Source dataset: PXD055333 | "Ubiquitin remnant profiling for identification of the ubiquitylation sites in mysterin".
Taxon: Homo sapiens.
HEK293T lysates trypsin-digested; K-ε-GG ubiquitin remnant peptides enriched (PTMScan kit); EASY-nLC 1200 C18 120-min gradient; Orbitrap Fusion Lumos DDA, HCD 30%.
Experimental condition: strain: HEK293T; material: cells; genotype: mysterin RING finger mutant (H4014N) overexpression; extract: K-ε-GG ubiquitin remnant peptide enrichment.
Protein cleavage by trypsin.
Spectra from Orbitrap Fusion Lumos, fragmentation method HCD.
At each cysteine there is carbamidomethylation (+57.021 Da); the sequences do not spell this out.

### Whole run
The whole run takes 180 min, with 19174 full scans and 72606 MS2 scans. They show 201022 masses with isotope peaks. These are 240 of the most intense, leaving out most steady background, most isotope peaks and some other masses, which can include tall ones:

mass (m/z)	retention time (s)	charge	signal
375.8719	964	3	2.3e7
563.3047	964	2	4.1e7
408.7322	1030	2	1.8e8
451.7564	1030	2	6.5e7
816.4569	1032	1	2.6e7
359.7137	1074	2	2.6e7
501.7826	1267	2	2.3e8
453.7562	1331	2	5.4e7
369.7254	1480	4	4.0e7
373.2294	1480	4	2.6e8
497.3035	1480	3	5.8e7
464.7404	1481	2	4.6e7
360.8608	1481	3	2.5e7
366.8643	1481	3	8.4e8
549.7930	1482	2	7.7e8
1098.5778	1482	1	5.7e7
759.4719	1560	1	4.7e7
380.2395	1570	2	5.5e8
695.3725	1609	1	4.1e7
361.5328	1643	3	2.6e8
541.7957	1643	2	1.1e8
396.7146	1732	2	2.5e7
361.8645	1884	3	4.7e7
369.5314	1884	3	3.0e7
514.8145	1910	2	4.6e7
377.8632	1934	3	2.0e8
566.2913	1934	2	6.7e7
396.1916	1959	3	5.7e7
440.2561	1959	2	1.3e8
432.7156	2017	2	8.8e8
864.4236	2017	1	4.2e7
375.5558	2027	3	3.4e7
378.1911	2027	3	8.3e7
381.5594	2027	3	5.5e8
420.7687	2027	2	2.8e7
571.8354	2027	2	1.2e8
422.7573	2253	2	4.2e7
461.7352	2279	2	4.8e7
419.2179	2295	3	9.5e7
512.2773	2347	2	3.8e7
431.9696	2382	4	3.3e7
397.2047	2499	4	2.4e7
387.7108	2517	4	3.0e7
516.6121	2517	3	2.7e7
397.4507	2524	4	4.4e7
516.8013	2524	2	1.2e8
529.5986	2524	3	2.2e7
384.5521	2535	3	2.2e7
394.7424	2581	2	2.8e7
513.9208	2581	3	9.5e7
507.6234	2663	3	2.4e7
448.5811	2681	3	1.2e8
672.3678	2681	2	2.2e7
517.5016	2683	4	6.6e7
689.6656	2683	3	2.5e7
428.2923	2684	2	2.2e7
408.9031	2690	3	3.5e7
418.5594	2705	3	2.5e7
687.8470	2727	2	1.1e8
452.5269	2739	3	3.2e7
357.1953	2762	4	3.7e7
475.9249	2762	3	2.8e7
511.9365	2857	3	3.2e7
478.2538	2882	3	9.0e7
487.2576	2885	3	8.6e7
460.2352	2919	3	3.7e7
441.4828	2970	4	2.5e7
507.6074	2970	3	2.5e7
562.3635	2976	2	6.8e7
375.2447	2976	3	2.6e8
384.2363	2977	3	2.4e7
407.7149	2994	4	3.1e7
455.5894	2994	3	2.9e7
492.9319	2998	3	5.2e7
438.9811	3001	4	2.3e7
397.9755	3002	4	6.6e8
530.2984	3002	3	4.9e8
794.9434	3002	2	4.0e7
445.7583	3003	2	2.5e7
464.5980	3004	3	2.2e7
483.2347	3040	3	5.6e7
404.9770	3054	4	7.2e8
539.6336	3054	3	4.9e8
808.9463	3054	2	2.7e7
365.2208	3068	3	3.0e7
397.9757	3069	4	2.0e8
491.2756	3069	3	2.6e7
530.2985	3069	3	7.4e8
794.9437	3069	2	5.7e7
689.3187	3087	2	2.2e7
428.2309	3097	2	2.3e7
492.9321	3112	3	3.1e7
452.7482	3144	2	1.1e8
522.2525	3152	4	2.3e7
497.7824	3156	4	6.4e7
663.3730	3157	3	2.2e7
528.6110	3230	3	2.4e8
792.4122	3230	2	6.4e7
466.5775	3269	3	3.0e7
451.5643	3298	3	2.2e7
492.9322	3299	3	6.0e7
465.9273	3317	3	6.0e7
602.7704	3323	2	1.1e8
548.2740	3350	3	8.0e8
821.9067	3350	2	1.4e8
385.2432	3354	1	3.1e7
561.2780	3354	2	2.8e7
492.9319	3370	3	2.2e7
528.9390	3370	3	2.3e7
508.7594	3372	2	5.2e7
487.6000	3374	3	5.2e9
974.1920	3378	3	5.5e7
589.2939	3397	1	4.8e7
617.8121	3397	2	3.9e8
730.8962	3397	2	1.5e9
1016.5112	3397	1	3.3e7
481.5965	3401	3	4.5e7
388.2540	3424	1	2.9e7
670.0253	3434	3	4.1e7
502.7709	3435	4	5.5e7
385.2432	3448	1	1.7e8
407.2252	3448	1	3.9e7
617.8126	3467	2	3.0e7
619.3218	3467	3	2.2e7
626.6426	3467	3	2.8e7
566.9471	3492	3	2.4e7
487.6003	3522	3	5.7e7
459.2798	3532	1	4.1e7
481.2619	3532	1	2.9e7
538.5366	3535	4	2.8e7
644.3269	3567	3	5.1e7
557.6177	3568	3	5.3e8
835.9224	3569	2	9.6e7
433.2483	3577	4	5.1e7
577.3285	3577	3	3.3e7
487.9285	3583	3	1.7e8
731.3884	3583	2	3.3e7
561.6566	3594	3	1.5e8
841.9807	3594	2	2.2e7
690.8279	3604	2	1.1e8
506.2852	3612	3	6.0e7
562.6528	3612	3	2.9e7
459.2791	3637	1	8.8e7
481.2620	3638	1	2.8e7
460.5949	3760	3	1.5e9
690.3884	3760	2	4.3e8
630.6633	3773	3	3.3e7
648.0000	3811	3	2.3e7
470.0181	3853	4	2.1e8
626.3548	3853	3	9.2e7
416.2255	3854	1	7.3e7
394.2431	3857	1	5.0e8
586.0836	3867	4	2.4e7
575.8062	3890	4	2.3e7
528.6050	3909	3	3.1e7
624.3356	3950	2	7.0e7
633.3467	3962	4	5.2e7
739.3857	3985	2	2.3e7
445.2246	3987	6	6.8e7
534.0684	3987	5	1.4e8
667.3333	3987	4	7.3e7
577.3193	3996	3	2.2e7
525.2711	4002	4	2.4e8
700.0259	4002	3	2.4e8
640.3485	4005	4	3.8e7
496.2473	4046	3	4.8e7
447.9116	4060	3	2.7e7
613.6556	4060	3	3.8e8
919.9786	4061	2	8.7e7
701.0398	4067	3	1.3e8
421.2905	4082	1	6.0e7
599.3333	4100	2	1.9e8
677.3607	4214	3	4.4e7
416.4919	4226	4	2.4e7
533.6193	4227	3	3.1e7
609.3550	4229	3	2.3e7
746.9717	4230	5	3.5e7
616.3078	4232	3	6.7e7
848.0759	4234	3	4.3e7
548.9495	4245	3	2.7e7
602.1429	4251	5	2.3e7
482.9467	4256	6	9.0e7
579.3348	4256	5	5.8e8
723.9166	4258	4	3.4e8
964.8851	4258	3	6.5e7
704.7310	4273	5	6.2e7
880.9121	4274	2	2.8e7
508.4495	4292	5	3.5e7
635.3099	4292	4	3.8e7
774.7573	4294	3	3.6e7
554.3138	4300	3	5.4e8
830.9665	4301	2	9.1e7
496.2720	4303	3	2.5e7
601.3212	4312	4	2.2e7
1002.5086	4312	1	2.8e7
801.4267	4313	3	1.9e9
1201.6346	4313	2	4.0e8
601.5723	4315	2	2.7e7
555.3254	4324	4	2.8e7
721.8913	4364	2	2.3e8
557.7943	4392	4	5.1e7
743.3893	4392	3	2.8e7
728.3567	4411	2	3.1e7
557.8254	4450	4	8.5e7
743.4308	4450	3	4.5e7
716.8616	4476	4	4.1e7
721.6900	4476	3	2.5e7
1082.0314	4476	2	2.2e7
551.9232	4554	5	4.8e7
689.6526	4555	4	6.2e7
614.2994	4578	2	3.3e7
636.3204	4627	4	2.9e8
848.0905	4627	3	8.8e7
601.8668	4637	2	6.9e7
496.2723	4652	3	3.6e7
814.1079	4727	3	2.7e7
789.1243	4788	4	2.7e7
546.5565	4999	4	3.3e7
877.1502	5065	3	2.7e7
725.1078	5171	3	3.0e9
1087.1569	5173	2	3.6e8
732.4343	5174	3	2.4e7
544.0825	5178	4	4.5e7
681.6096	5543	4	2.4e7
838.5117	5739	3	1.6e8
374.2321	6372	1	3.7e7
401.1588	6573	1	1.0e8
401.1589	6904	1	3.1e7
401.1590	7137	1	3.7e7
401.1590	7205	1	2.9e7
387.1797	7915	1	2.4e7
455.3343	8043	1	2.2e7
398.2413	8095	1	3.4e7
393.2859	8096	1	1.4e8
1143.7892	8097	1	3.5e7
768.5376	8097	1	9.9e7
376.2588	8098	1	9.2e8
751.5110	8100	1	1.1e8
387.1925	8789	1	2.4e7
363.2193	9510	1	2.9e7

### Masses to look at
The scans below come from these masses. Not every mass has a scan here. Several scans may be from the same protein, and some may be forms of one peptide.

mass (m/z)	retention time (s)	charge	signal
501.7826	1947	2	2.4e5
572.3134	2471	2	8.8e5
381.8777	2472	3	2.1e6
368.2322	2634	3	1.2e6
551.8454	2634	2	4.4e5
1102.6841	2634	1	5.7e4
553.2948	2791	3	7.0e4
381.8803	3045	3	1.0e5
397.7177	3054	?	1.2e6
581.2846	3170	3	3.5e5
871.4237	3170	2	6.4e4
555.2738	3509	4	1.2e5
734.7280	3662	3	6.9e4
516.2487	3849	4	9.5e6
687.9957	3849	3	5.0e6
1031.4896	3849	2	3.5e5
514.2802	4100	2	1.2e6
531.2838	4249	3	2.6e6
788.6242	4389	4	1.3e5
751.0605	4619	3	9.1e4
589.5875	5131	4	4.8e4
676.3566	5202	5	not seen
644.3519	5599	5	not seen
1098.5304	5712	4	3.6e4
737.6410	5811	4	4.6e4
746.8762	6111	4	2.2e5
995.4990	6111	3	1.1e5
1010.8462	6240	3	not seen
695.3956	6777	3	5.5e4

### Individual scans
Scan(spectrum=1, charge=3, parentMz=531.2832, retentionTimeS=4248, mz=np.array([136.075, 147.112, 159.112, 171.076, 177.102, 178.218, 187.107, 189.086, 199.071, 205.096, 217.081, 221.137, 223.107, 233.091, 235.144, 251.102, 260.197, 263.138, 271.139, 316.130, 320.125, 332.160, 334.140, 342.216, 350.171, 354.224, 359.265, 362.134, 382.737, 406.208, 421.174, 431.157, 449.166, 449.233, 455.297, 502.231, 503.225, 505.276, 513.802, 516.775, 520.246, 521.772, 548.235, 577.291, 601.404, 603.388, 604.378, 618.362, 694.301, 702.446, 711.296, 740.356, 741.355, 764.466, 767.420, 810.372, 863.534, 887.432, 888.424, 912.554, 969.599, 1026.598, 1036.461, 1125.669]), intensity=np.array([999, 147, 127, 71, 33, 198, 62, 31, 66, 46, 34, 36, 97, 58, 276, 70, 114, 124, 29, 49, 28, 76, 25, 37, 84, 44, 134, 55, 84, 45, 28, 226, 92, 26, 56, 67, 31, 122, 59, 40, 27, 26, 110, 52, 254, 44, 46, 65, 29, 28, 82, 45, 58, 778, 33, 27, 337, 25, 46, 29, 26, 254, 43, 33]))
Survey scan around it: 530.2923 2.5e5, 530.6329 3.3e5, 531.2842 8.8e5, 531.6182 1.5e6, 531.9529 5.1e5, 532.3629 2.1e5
Proposed peptides:
1. ESYSVYVYK(gg)VLK (confident)
Ion assignments: Y immonium = 136.08 | y1 = 147.11 | internal SV-CO = 159.11 | internal SV = 187.11 | a2 = 189.09 | b2-H2O = 199.07 | b2 = 217.08 | internal SY-CO = 223.11 | internal SY-H2O = 233.09 | internal VY-CO = 235.14 | internal SY = 251.10 | y2 = 260.20 | internal VY = 263.14 | internal YSV-H2O = 332.16 | internal K(gg)V = 342.22 | internal YSV = 350.17 | y3 = 359.27 | b3-H2O = 362.13 | y5++ = 382.74 | internal YK(gg) = 406.21 | b4-H2O = 449.17 | internal K(gg)VL = 455.30 | internal VYK(gg) = 505.28 | y7++ = 513.80 | b5-H2O = 548.24 | y4 = 601.40 | internal YK(gg)VL = 618.36 | b6-H2O = 711.30 | y5 = 764.47 | b7-H2O = 810.37 | y6 = 863.53 | y7 = 1026.60 | y8 = 1125.67

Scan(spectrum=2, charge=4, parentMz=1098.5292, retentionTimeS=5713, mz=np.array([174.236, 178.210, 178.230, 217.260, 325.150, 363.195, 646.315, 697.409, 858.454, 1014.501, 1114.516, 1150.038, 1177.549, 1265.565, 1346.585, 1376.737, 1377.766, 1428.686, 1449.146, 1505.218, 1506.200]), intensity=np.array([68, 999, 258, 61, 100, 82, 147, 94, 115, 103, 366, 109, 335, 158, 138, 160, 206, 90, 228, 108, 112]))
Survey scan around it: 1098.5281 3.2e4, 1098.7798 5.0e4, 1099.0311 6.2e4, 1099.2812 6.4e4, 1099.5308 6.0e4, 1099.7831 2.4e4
Proposed peptides:
1. ISGLGGMK(gg)PNTLVLGFYDDAPPQDHFLTDPAFSEPADSTR (tentative)
Ion assignments: y3 = 363.20 | y6 = 646.32 | b8 = 858.45 | y20++ = 1114.52 | y21++ = 1150.04 | y11 = 1177.55 | y24++ = 1346.59

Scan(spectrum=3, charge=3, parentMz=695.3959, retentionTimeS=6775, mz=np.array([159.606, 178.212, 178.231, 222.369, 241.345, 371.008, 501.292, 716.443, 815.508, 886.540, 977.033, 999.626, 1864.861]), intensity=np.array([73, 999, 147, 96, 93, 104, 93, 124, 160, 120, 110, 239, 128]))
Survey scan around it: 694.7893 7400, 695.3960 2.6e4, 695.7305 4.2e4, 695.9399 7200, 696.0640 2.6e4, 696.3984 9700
Proposed peptides:
1. ETSGNLEQLLLAVVK(gg)SIR (tentative)
Ion assignments: y5 = 716.44 | y6 = 815.51 | y7 = 886.54 | y8 = 999.63

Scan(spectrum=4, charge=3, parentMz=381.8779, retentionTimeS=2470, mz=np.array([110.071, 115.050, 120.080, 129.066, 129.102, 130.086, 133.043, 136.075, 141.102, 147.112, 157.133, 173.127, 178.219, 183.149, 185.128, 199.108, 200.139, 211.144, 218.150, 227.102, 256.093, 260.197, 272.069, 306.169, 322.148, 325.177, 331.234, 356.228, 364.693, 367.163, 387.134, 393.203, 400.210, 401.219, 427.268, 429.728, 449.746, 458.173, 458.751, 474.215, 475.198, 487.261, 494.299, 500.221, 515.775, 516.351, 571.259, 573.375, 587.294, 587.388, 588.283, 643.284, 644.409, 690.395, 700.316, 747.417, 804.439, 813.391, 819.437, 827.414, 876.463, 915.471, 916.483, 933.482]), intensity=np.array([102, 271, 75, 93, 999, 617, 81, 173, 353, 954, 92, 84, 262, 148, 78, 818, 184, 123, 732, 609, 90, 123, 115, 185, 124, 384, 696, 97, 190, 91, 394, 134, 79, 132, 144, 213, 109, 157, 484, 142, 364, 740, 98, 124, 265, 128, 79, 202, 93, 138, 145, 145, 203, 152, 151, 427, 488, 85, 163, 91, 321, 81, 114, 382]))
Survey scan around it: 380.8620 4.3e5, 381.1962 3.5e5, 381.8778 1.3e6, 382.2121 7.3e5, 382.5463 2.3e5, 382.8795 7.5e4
Proposed peptides:
1. LPECAK(gg)LAK (confident)
Ion assignments: y1-H2O = 129.10 | y1-NH3 = 130.09 | C(cam) immonium = 133.04 | y1 = 147.11 | a2 = 183.15 | y2-H2O = 200.14 | b2 = 211.14 | y2 = 218.15 | y3 = 331.23 | internal PEC = 387.13 | internal AK(gg)L = 427.27 | internal PECA = 458.17 | internal CAK(gg) = 474.22 | b4 = 500.22 | y8++ = 515.78 | b5 = 571.26 | y4 = 573.38 | internal CAK(gg)L = 587.29 | y5 = 644.41 | y6 = 804.44 | b6 = 813.39 | y7-H2O = 915.47 | y7 = 933.48

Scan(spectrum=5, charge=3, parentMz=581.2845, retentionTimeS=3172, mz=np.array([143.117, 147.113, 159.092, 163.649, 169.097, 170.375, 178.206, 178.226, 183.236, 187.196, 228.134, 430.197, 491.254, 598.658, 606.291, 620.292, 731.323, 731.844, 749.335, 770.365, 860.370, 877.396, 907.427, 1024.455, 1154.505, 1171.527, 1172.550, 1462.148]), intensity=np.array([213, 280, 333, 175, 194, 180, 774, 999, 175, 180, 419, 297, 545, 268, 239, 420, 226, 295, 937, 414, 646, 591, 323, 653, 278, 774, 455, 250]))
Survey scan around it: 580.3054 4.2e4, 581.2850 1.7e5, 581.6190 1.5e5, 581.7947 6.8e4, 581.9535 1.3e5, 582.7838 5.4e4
Proposed peptides:
1. INTK(gg)FFQEENTEK (confident)
Ion assignments: y1 = 147.11 | b2 = 228.13 | y7-H2O++ = 430.20 | y4 = 491.25 | y5 = 620.29 | y6-H2O = 731.32 | y6 = 749.34 | y7-NH3 = 860.37 | y7 = 877.40 | y8 = 1024.46 | y9-NH3 = 1154.51 | y9 = 1171.53

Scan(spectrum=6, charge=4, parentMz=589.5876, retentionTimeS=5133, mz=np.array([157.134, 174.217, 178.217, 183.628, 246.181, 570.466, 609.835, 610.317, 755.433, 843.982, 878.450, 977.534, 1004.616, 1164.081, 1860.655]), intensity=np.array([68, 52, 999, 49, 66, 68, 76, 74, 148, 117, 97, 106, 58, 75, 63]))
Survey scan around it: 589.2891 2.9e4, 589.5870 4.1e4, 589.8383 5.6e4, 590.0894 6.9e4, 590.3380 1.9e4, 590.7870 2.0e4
Proposed peptides:
1. ALLEK(gg)PGELSLLSYIRPDVK (tentative)
Ion assignments: a2 = 157.13 | y2 = 246.18 | y15++ = 843.98 | y8 = 977.53

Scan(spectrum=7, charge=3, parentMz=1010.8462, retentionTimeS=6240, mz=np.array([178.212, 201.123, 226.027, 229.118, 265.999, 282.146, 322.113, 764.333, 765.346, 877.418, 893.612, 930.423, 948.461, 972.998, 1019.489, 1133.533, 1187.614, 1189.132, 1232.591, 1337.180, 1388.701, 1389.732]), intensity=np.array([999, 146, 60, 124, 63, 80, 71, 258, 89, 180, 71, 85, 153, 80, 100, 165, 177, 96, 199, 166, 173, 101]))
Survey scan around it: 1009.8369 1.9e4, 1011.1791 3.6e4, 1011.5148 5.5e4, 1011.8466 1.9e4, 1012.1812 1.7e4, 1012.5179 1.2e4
Proposed peptides:
1. DLEPTTPQEYILK(gg)GVVNAALGQEMGSR (fairly confident)
Ion assignments: a2 = 201.12 | b2 = 229.12 | y7 = 764.33 | y8 = 877.42 | y9 = 948.46 | y10 = 1019.49 | y11 = 1133.53 | y21++ = 1187.61 | y12 = 1232.59 | y24++ = 1337.18 | y14 = 1388.70

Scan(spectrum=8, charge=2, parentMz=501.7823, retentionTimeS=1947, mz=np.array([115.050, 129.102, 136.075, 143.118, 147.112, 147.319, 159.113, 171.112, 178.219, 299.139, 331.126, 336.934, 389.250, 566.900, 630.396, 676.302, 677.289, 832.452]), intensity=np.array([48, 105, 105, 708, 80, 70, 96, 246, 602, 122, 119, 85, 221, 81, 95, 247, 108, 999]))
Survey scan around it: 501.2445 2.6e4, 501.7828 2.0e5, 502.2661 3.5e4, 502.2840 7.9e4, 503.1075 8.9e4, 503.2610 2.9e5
Proposed peptides:
1. AVSDQLK(gg)K (confident)
Ion assignments: y1-H2O = 129.10 | a2 = 143.12 | y1 = 147.11 | b2 = 171.11 | internal SDQ = 331.13 | y2 = 389.25 | y4 = 630.40 | y6 = 832.45

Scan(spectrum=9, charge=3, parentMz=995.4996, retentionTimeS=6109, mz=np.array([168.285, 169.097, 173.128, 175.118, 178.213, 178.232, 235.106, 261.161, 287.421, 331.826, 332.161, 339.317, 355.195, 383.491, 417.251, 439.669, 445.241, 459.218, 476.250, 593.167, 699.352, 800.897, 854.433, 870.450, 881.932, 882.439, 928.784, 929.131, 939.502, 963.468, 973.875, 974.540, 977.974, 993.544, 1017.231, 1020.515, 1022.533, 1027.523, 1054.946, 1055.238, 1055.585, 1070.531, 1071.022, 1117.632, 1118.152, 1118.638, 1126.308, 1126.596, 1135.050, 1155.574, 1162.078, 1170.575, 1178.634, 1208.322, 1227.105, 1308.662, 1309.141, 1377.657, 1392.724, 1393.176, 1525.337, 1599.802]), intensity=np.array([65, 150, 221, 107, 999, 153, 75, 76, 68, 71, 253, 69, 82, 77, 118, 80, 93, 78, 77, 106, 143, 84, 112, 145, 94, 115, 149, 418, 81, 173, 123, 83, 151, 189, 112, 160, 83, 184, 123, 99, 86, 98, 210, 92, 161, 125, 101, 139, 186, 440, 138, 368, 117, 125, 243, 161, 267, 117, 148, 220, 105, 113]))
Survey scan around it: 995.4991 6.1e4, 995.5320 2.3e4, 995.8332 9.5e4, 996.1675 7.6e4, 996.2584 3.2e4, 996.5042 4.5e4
Proposed peptides:
1. SIPAYLAETLYYAMK(gg)GAGTDDHTLIR (fairly confident)
Ion assignments: a2 = 173.13 | y1 = 175.12 | internal PAY = 332.16 | y12++ = 699.35 | y15++ = 881.93 | y15++ iso1 = 882.44 | y16++ = 963.47 | y9 = 1027.52 | y18++ = 1070.53 | y19++ = 1135.05 | y11 = 1155.57 | y20-NH3++ = 1162.08 | y20++ = 1170.58 | y21++ = 1227.11 | y22++ = 1308.66 | y14 = 1599.80

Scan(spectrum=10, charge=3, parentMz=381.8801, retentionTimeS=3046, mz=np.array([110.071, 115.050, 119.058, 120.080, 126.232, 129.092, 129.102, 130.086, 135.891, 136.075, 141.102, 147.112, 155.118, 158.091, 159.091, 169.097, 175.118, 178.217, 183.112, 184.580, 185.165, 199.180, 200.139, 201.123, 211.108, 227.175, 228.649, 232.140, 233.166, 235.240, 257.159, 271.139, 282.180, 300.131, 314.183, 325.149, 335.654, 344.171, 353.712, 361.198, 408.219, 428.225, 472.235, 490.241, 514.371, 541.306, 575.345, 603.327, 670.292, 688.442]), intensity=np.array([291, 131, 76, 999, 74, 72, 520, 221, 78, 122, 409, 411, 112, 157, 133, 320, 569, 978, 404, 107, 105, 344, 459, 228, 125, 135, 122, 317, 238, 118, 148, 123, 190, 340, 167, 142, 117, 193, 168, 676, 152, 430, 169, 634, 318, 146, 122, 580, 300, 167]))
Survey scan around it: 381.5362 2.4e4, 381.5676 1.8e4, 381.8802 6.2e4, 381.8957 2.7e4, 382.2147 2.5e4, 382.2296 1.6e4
Proposed peptides:
1. AK(gg)NIIEWR (fairly confident)
Ion assignments: y1-NH3 = 158.09 | W immonium = 159.09 | y1 = 175.12 | b2 = 314.18 | y2-NH3 = 344.17 | y2 = 361.20 | b3 = 428.23 | y3-H2O = 472.24 | y3 = 490.24 | b4 = 541.31 | y4 = 603.33

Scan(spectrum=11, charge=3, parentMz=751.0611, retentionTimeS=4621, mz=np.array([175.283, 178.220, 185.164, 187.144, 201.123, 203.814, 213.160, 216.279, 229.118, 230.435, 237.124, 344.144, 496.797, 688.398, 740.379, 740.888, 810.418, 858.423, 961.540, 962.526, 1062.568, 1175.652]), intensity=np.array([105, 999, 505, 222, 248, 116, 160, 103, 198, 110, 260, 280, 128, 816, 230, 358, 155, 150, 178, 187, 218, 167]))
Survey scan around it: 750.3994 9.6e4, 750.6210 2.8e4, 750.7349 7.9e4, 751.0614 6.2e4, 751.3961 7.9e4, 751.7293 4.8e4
Proposed peptides:
1. VIEDVAFACALTSSVPTTK(gg)K (fairly confident)
2. VIEDVAFACALTSSVPTTKK(gg) (doubtful)
The fragments leave the site open.
Ion assignments, assuming the first: a2 = 185.16 | b2 = 213.16 | internal EDV = 344.14 | y5 = 688.40 | y8 = 961.54 | y9 = 1062.57 | y10 = 1175.65

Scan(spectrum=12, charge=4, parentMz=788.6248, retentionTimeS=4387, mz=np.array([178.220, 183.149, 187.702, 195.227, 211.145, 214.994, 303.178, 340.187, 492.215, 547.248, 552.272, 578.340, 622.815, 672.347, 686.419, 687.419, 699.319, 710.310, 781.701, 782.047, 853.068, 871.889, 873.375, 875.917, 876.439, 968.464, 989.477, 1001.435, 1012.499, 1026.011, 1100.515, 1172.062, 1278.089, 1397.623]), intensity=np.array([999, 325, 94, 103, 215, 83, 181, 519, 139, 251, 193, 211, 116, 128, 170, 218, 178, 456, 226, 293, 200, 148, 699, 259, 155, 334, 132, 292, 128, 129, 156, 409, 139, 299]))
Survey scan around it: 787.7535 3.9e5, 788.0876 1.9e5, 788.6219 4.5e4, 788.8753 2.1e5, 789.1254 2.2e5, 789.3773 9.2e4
Proposed peptides:
1. EGAPIEPDPPVSHWK(gg)PEAVQYYEDGAR (fairly confident)
Ion assignments: y3 = 303.18 | internal PIE = 340.19 | y8-H2O++ = 492.22 | y5 = 547.25 | y12++ = 699.32 | y6 = 710.31 | y19+++ = 781.70 | y7 = 873.38 | y8 = 1001.44 | y9 = 1100.52 | y19++ = 1172.06 | y21++ = 1278.09 | y12 = 1397.62

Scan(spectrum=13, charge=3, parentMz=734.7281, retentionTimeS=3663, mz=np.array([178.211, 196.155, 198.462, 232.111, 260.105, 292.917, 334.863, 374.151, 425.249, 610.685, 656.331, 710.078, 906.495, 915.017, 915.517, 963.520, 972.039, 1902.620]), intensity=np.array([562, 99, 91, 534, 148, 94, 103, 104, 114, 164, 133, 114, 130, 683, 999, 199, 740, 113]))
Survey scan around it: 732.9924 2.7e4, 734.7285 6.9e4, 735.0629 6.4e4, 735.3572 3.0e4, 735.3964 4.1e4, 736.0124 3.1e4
Proposed peptides:
1. CVNPETK(gg)RPYTVILIER (tentative)
Ion assignments: a2 = 232.11 | b2 = 260.11 | b3 = 374.15 | y14-NH3++ = 906.50 | y14++ = 915.02 | y14++ iso1 = 915.52 | y15-NH3++ = 963.52 | y15++ = 972.04

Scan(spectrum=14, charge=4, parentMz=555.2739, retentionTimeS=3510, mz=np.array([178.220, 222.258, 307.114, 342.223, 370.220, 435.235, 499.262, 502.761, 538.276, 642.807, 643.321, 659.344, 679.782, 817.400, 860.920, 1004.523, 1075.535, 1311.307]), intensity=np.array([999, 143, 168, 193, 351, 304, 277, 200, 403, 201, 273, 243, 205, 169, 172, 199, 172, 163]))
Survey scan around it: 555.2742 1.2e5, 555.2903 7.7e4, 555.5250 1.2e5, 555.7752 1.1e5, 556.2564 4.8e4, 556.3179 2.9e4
Proposed peptides:
1. RNVESGEEELASK(gg)LDHYK (fairly confident)
Ion assignments: a3 = 342.22 | b3 = 370.22 | b4 = 499.26 | y7++ = 502.76 | y8++ = 538.28 | b6 = 643.32 | y10++ = 659.34 | y7 = 1004.52 | y8 = 1075.54

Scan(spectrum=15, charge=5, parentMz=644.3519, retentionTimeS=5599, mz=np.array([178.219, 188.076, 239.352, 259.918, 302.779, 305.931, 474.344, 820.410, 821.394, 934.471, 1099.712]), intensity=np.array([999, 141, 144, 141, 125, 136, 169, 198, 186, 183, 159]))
Proposed peptides:
1. IREPALLSK(gg)QDIVLTTYNILTHDYGTK picked at isotope +1 (tentative)
Ion assignments: y14++ = 820.41 | y7 = 821.39 | y8 = 934.47

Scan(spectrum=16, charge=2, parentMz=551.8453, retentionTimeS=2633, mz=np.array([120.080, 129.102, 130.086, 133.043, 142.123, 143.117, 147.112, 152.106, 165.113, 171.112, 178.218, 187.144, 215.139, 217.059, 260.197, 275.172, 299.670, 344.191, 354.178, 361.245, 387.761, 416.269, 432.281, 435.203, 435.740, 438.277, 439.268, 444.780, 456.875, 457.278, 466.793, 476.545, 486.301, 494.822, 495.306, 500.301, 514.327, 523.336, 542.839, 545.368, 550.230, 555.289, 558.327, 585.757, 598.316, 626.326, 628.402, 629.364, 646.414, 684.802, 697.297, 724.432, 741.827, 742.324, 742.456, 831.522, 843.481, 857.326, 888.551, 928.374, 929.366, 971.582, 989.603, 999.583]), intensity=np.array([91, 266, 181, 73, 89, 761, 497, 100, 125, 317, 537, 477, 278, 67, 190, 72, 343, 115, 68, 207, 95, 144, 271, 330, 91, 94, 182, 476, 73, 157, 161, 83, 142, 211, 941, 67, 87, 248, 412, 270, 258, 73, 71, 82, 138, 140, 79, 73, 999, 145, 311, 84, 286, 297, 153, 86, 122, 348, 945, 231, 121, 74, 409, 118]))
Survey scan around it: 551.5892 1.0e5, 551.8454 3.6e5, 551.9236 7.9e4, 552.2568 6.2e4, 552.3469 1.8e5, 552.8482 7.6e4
Proposed peptides:
1. LTK(gg)TLATIK (confident)
Ion assignments: y1-H2O = 129.10 | y1-NH3 = 130.09 | y1 = 147.11 | a2 = 187.14 | b2 = 215.14 | y2 = 260.20 | internal TK(gg) = 344.19 | y3 = 361.25 | y4 = 432.28 | b3-H2O = 439.27 | y7++ = 444.78 | b3 = 457.28 | y8-H2O++ = 486.30 | y8++ = 495.31 | precursor-H2O++ = 542.84 | y5 = 545.37 | b4 = 558.33 | y6-H2O = 628.40 | y6 = 646.41 | b6-H2O = 724.43 | b6 = 742.46 | y7 = 888.55 | y8-H2O = 971.58 | y8 = 989.60

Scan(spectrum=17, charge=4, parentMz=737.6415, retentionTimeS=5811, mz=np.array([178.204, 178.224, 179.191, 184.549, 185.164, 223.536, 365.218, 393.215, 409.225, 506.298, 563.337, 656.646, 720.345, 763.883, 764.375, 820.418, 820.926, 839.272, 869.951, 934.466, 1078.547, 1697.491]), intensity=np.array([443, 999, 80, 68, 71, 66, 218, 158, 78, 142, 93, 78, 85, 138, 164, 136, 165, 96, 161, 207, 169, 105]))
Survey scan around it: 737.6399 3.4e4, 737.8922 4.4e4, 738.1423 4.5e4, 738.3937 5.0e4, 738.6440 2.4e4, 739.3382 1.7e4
Proposed peptides:
1. EPALLSK(gg)QDIVLTTYNILTHDYGTK (tentative)
Ion assignments: b4-H2O = 393.22 | b5-H2O = 506.30 | y6 = 720.35 | y13++ = 763.88 | y14++ = 820.42 | y14++ iso1 = 820.93 | y15++ = 869.95 | y8 = 934.47 | b9-H2O = 1078.55

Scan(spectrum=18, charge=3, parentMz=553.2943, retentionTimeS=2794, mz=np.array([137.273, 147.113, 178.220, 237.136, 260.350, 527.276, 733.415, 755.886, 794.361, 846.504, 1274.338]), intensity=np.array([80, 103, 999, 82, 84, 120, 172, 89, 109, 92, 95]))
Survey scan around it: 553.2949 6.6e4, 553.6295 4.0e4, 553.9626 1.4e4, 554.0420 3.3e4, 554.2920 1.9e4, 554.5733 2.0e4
Proposed peptides:
1. HVCIQSSLAK(gg)VSSK (fairly confident)
Ion assignments: y1 = 147.11 | b2 = 237.14 | y6 = 733.42 | b7-H2O = 794.36 | y7 = 846.50

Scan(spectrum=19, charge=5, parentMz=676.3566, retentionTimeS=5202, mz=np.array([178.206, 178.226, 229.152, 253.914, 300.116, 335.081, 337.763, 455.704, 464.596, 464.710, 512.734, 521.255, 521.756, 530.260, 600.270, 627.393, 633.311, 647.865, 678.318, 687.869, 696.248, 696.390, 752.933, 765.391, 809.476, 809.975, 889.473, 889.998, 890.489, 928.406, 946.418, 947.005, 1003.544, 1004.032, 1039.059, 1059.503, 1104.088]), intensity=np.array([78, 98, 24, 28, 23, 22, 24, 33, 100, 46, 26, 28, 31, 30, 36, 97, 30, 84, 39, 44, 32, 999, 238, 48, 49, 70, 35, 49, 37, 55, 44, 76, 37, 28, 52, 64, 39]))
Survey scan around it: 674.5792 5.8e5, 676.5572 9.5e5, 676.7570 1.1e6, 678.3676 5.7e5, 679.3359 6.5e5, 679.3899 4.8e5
Proposed peptides: unknown

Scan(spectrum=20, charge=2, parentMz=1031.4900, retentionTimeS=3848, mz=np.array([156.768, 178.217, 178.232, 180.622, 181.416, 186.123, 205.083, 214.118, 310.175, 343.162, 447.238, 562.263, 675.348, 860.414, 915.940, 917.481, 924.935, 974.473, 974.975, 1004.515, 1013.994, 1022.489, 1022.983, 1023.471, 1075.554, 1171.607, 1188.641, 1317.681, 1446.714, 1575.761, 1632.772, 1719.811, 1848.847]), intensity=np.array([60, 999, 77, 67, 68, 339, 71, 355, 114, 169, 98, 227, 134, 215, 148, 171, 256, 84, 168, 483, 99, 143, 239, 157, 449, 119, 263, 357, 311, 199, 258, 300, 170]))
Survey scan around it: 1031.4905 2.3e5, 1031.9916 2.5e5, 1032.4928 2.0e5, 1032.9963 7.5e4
Relative to scan 14, this peptide measures about 156.10 Da lighter. The peaks in common include that scan's y7 and y8. Shifted by that mass: scan 14's b3 to 214.12 (b2 here), b4 to 343.16 (b3 here).
Proposed peptides:
1. NVESGEEELASK(gg)LDHYK (confident)
Ion assignments: a2 = 186.12 | b2 = 214.12 | y2 = 310.18 | b3 = 343.16 | y3 = 447.24 | y4 = 562.26 | y5 = 675.35 | y14++ = 860.41 | y15-H2O++ = 915.94 | y6 = 917.48 | y15++ = 924.94 | y16++ = 974.47 | y16++ iso1 = 974.98 | y7 = 1004.52 | precursor-H2O++ = 1022.49 | precursor-NH3++ = 1022.98 | y8 = 1075.55 | y9-NH3 = 1171.61 | y9 = 1188.64 | y10 = 1317.68 | y11 = 1446.71 | y12 = 1575.76 | y13 = 1632.77 | y14 = 1719.81 | y15 = 1848.85

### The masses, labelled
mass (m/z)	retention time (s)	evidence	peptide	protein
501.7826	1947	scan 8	AVSDQLK(gg)K	HLTF
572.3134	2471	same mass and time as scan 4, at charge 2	LPECAK(gg)LAK	PSMD12
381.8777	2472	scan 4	LPECAK(gg)LAK	PSMD12
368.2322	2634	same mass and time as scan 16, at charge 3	LTK(gg)TLATIK	PSMD12
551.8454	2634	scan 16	LTK(gg)TLATIK	PSMD12
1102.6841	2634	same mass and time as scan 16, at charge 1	LTK(gg)TLATIK	PSMD12
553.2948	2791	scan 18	HVCIQSSLAK(gg)VSSK	SRBD1
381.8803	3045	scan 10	AK(gg)NIIEWR	SRBD1
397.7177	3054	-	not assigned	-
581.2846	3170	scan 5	INTK(gg)FFQEENTEK	PSMD12
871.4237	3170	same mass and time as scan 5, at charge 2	INTK(gg)FFQEENTEK	PSMD12
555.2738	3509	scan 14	RNVESGEEELASK(gg)LDHYK	PGAM5
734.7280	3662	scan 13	CVNPETK(gg)RPYTVILIER (uncertain)	SBDS, if the peptide is right
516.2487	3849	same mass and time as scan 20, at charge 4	NVESGEEELASK(gg)LDHYK	PGAM5
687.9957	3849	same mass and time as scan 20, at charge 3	NVESGEEELASK(gg)LDHYK	PGAM5
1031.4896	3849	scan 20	NVESGEEELASK(gg)LDHYK	PGAM5
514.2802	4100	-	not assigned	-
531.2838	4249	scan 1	ESYSVYVYK(gg)VLK	H2BC5 (or a close relative)
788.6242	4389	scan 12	EGAPIEPDPPVSHWK(gg)PEAVQYYEDGAR	PGAM5
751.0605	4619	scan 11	VIEDVAFACALTSSVPTTK(gg)K (site uncertain)	HLTF
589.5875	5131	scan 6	ALLEK(gg)PGELSLLSYIRPDVK (uncertain)	SRBD1, if the peptide is right
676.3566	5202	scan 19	not assigned	-
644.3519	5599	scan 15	IREPALLSK(gg)QDIVLTTYNILTHDYGTK picked at isotope +1 (uncertain)	HLTF, if the peptide is right
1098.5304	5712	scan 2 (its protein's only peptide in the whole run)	ISGLGGMK(gg)PNTLVLGFYDDAPPQDHFLTDPAFSEPADSTR (uncertain)	SLC12A9, if the peptide is right (rests on one peptide)
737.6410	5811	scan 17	EPALLSK(gg)QDIVLTTYNILTHDYGTK (uncertain)	HLTF, if the peptide is right
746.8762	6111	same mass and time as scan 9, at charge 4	SIPAYLAETLYYAMK(gg)GAGTDDHTLIR	ANXA5
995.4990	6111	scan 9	SIPAYLAETLYYAMK(gg)GAGTDDHTLIR	ANXA5
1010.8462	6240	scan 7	DLEPTTPQEYILK(gg)GVVNAALGQEMGSR	IFT56
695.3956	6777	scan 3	ETSGNLEQLLLAVVK(gg)SIR (uncertain)	ANXA5, if the peptide is right

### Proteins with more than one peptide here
- Scans 4, 5 and 16: 3 peptides of 26S proteasome non-ATPase regulatory subunit 12 (PSMD12, O00232). These scans cover residues 28-36, 145-153 and 209-221 of its 456 residues.
- Scans 8 and 11: 2 peptides of Helicase-like transcription factor (HLTF, Q14527). These scans cover residues 159-166 and 434-453 of its 1009 residues. Scans 15 and 17 may belong here too.
- Scans 10 and 18: 2 peptides of S1 RNA-binding domain-containing protein 1 (SRBD1, Q8N5C6). These scans cover residues 395-408 and 729-736 of its 995 residues. Scan 6 may belong here too.
- Scans 12, 14 and 20: 3 peptides of Serine/threonine-protein phosphatase PGAM5, mitochondrial (PGAM5, Q96HS1). These scans cover residues 76-93 and 177-203 of its 289 residues.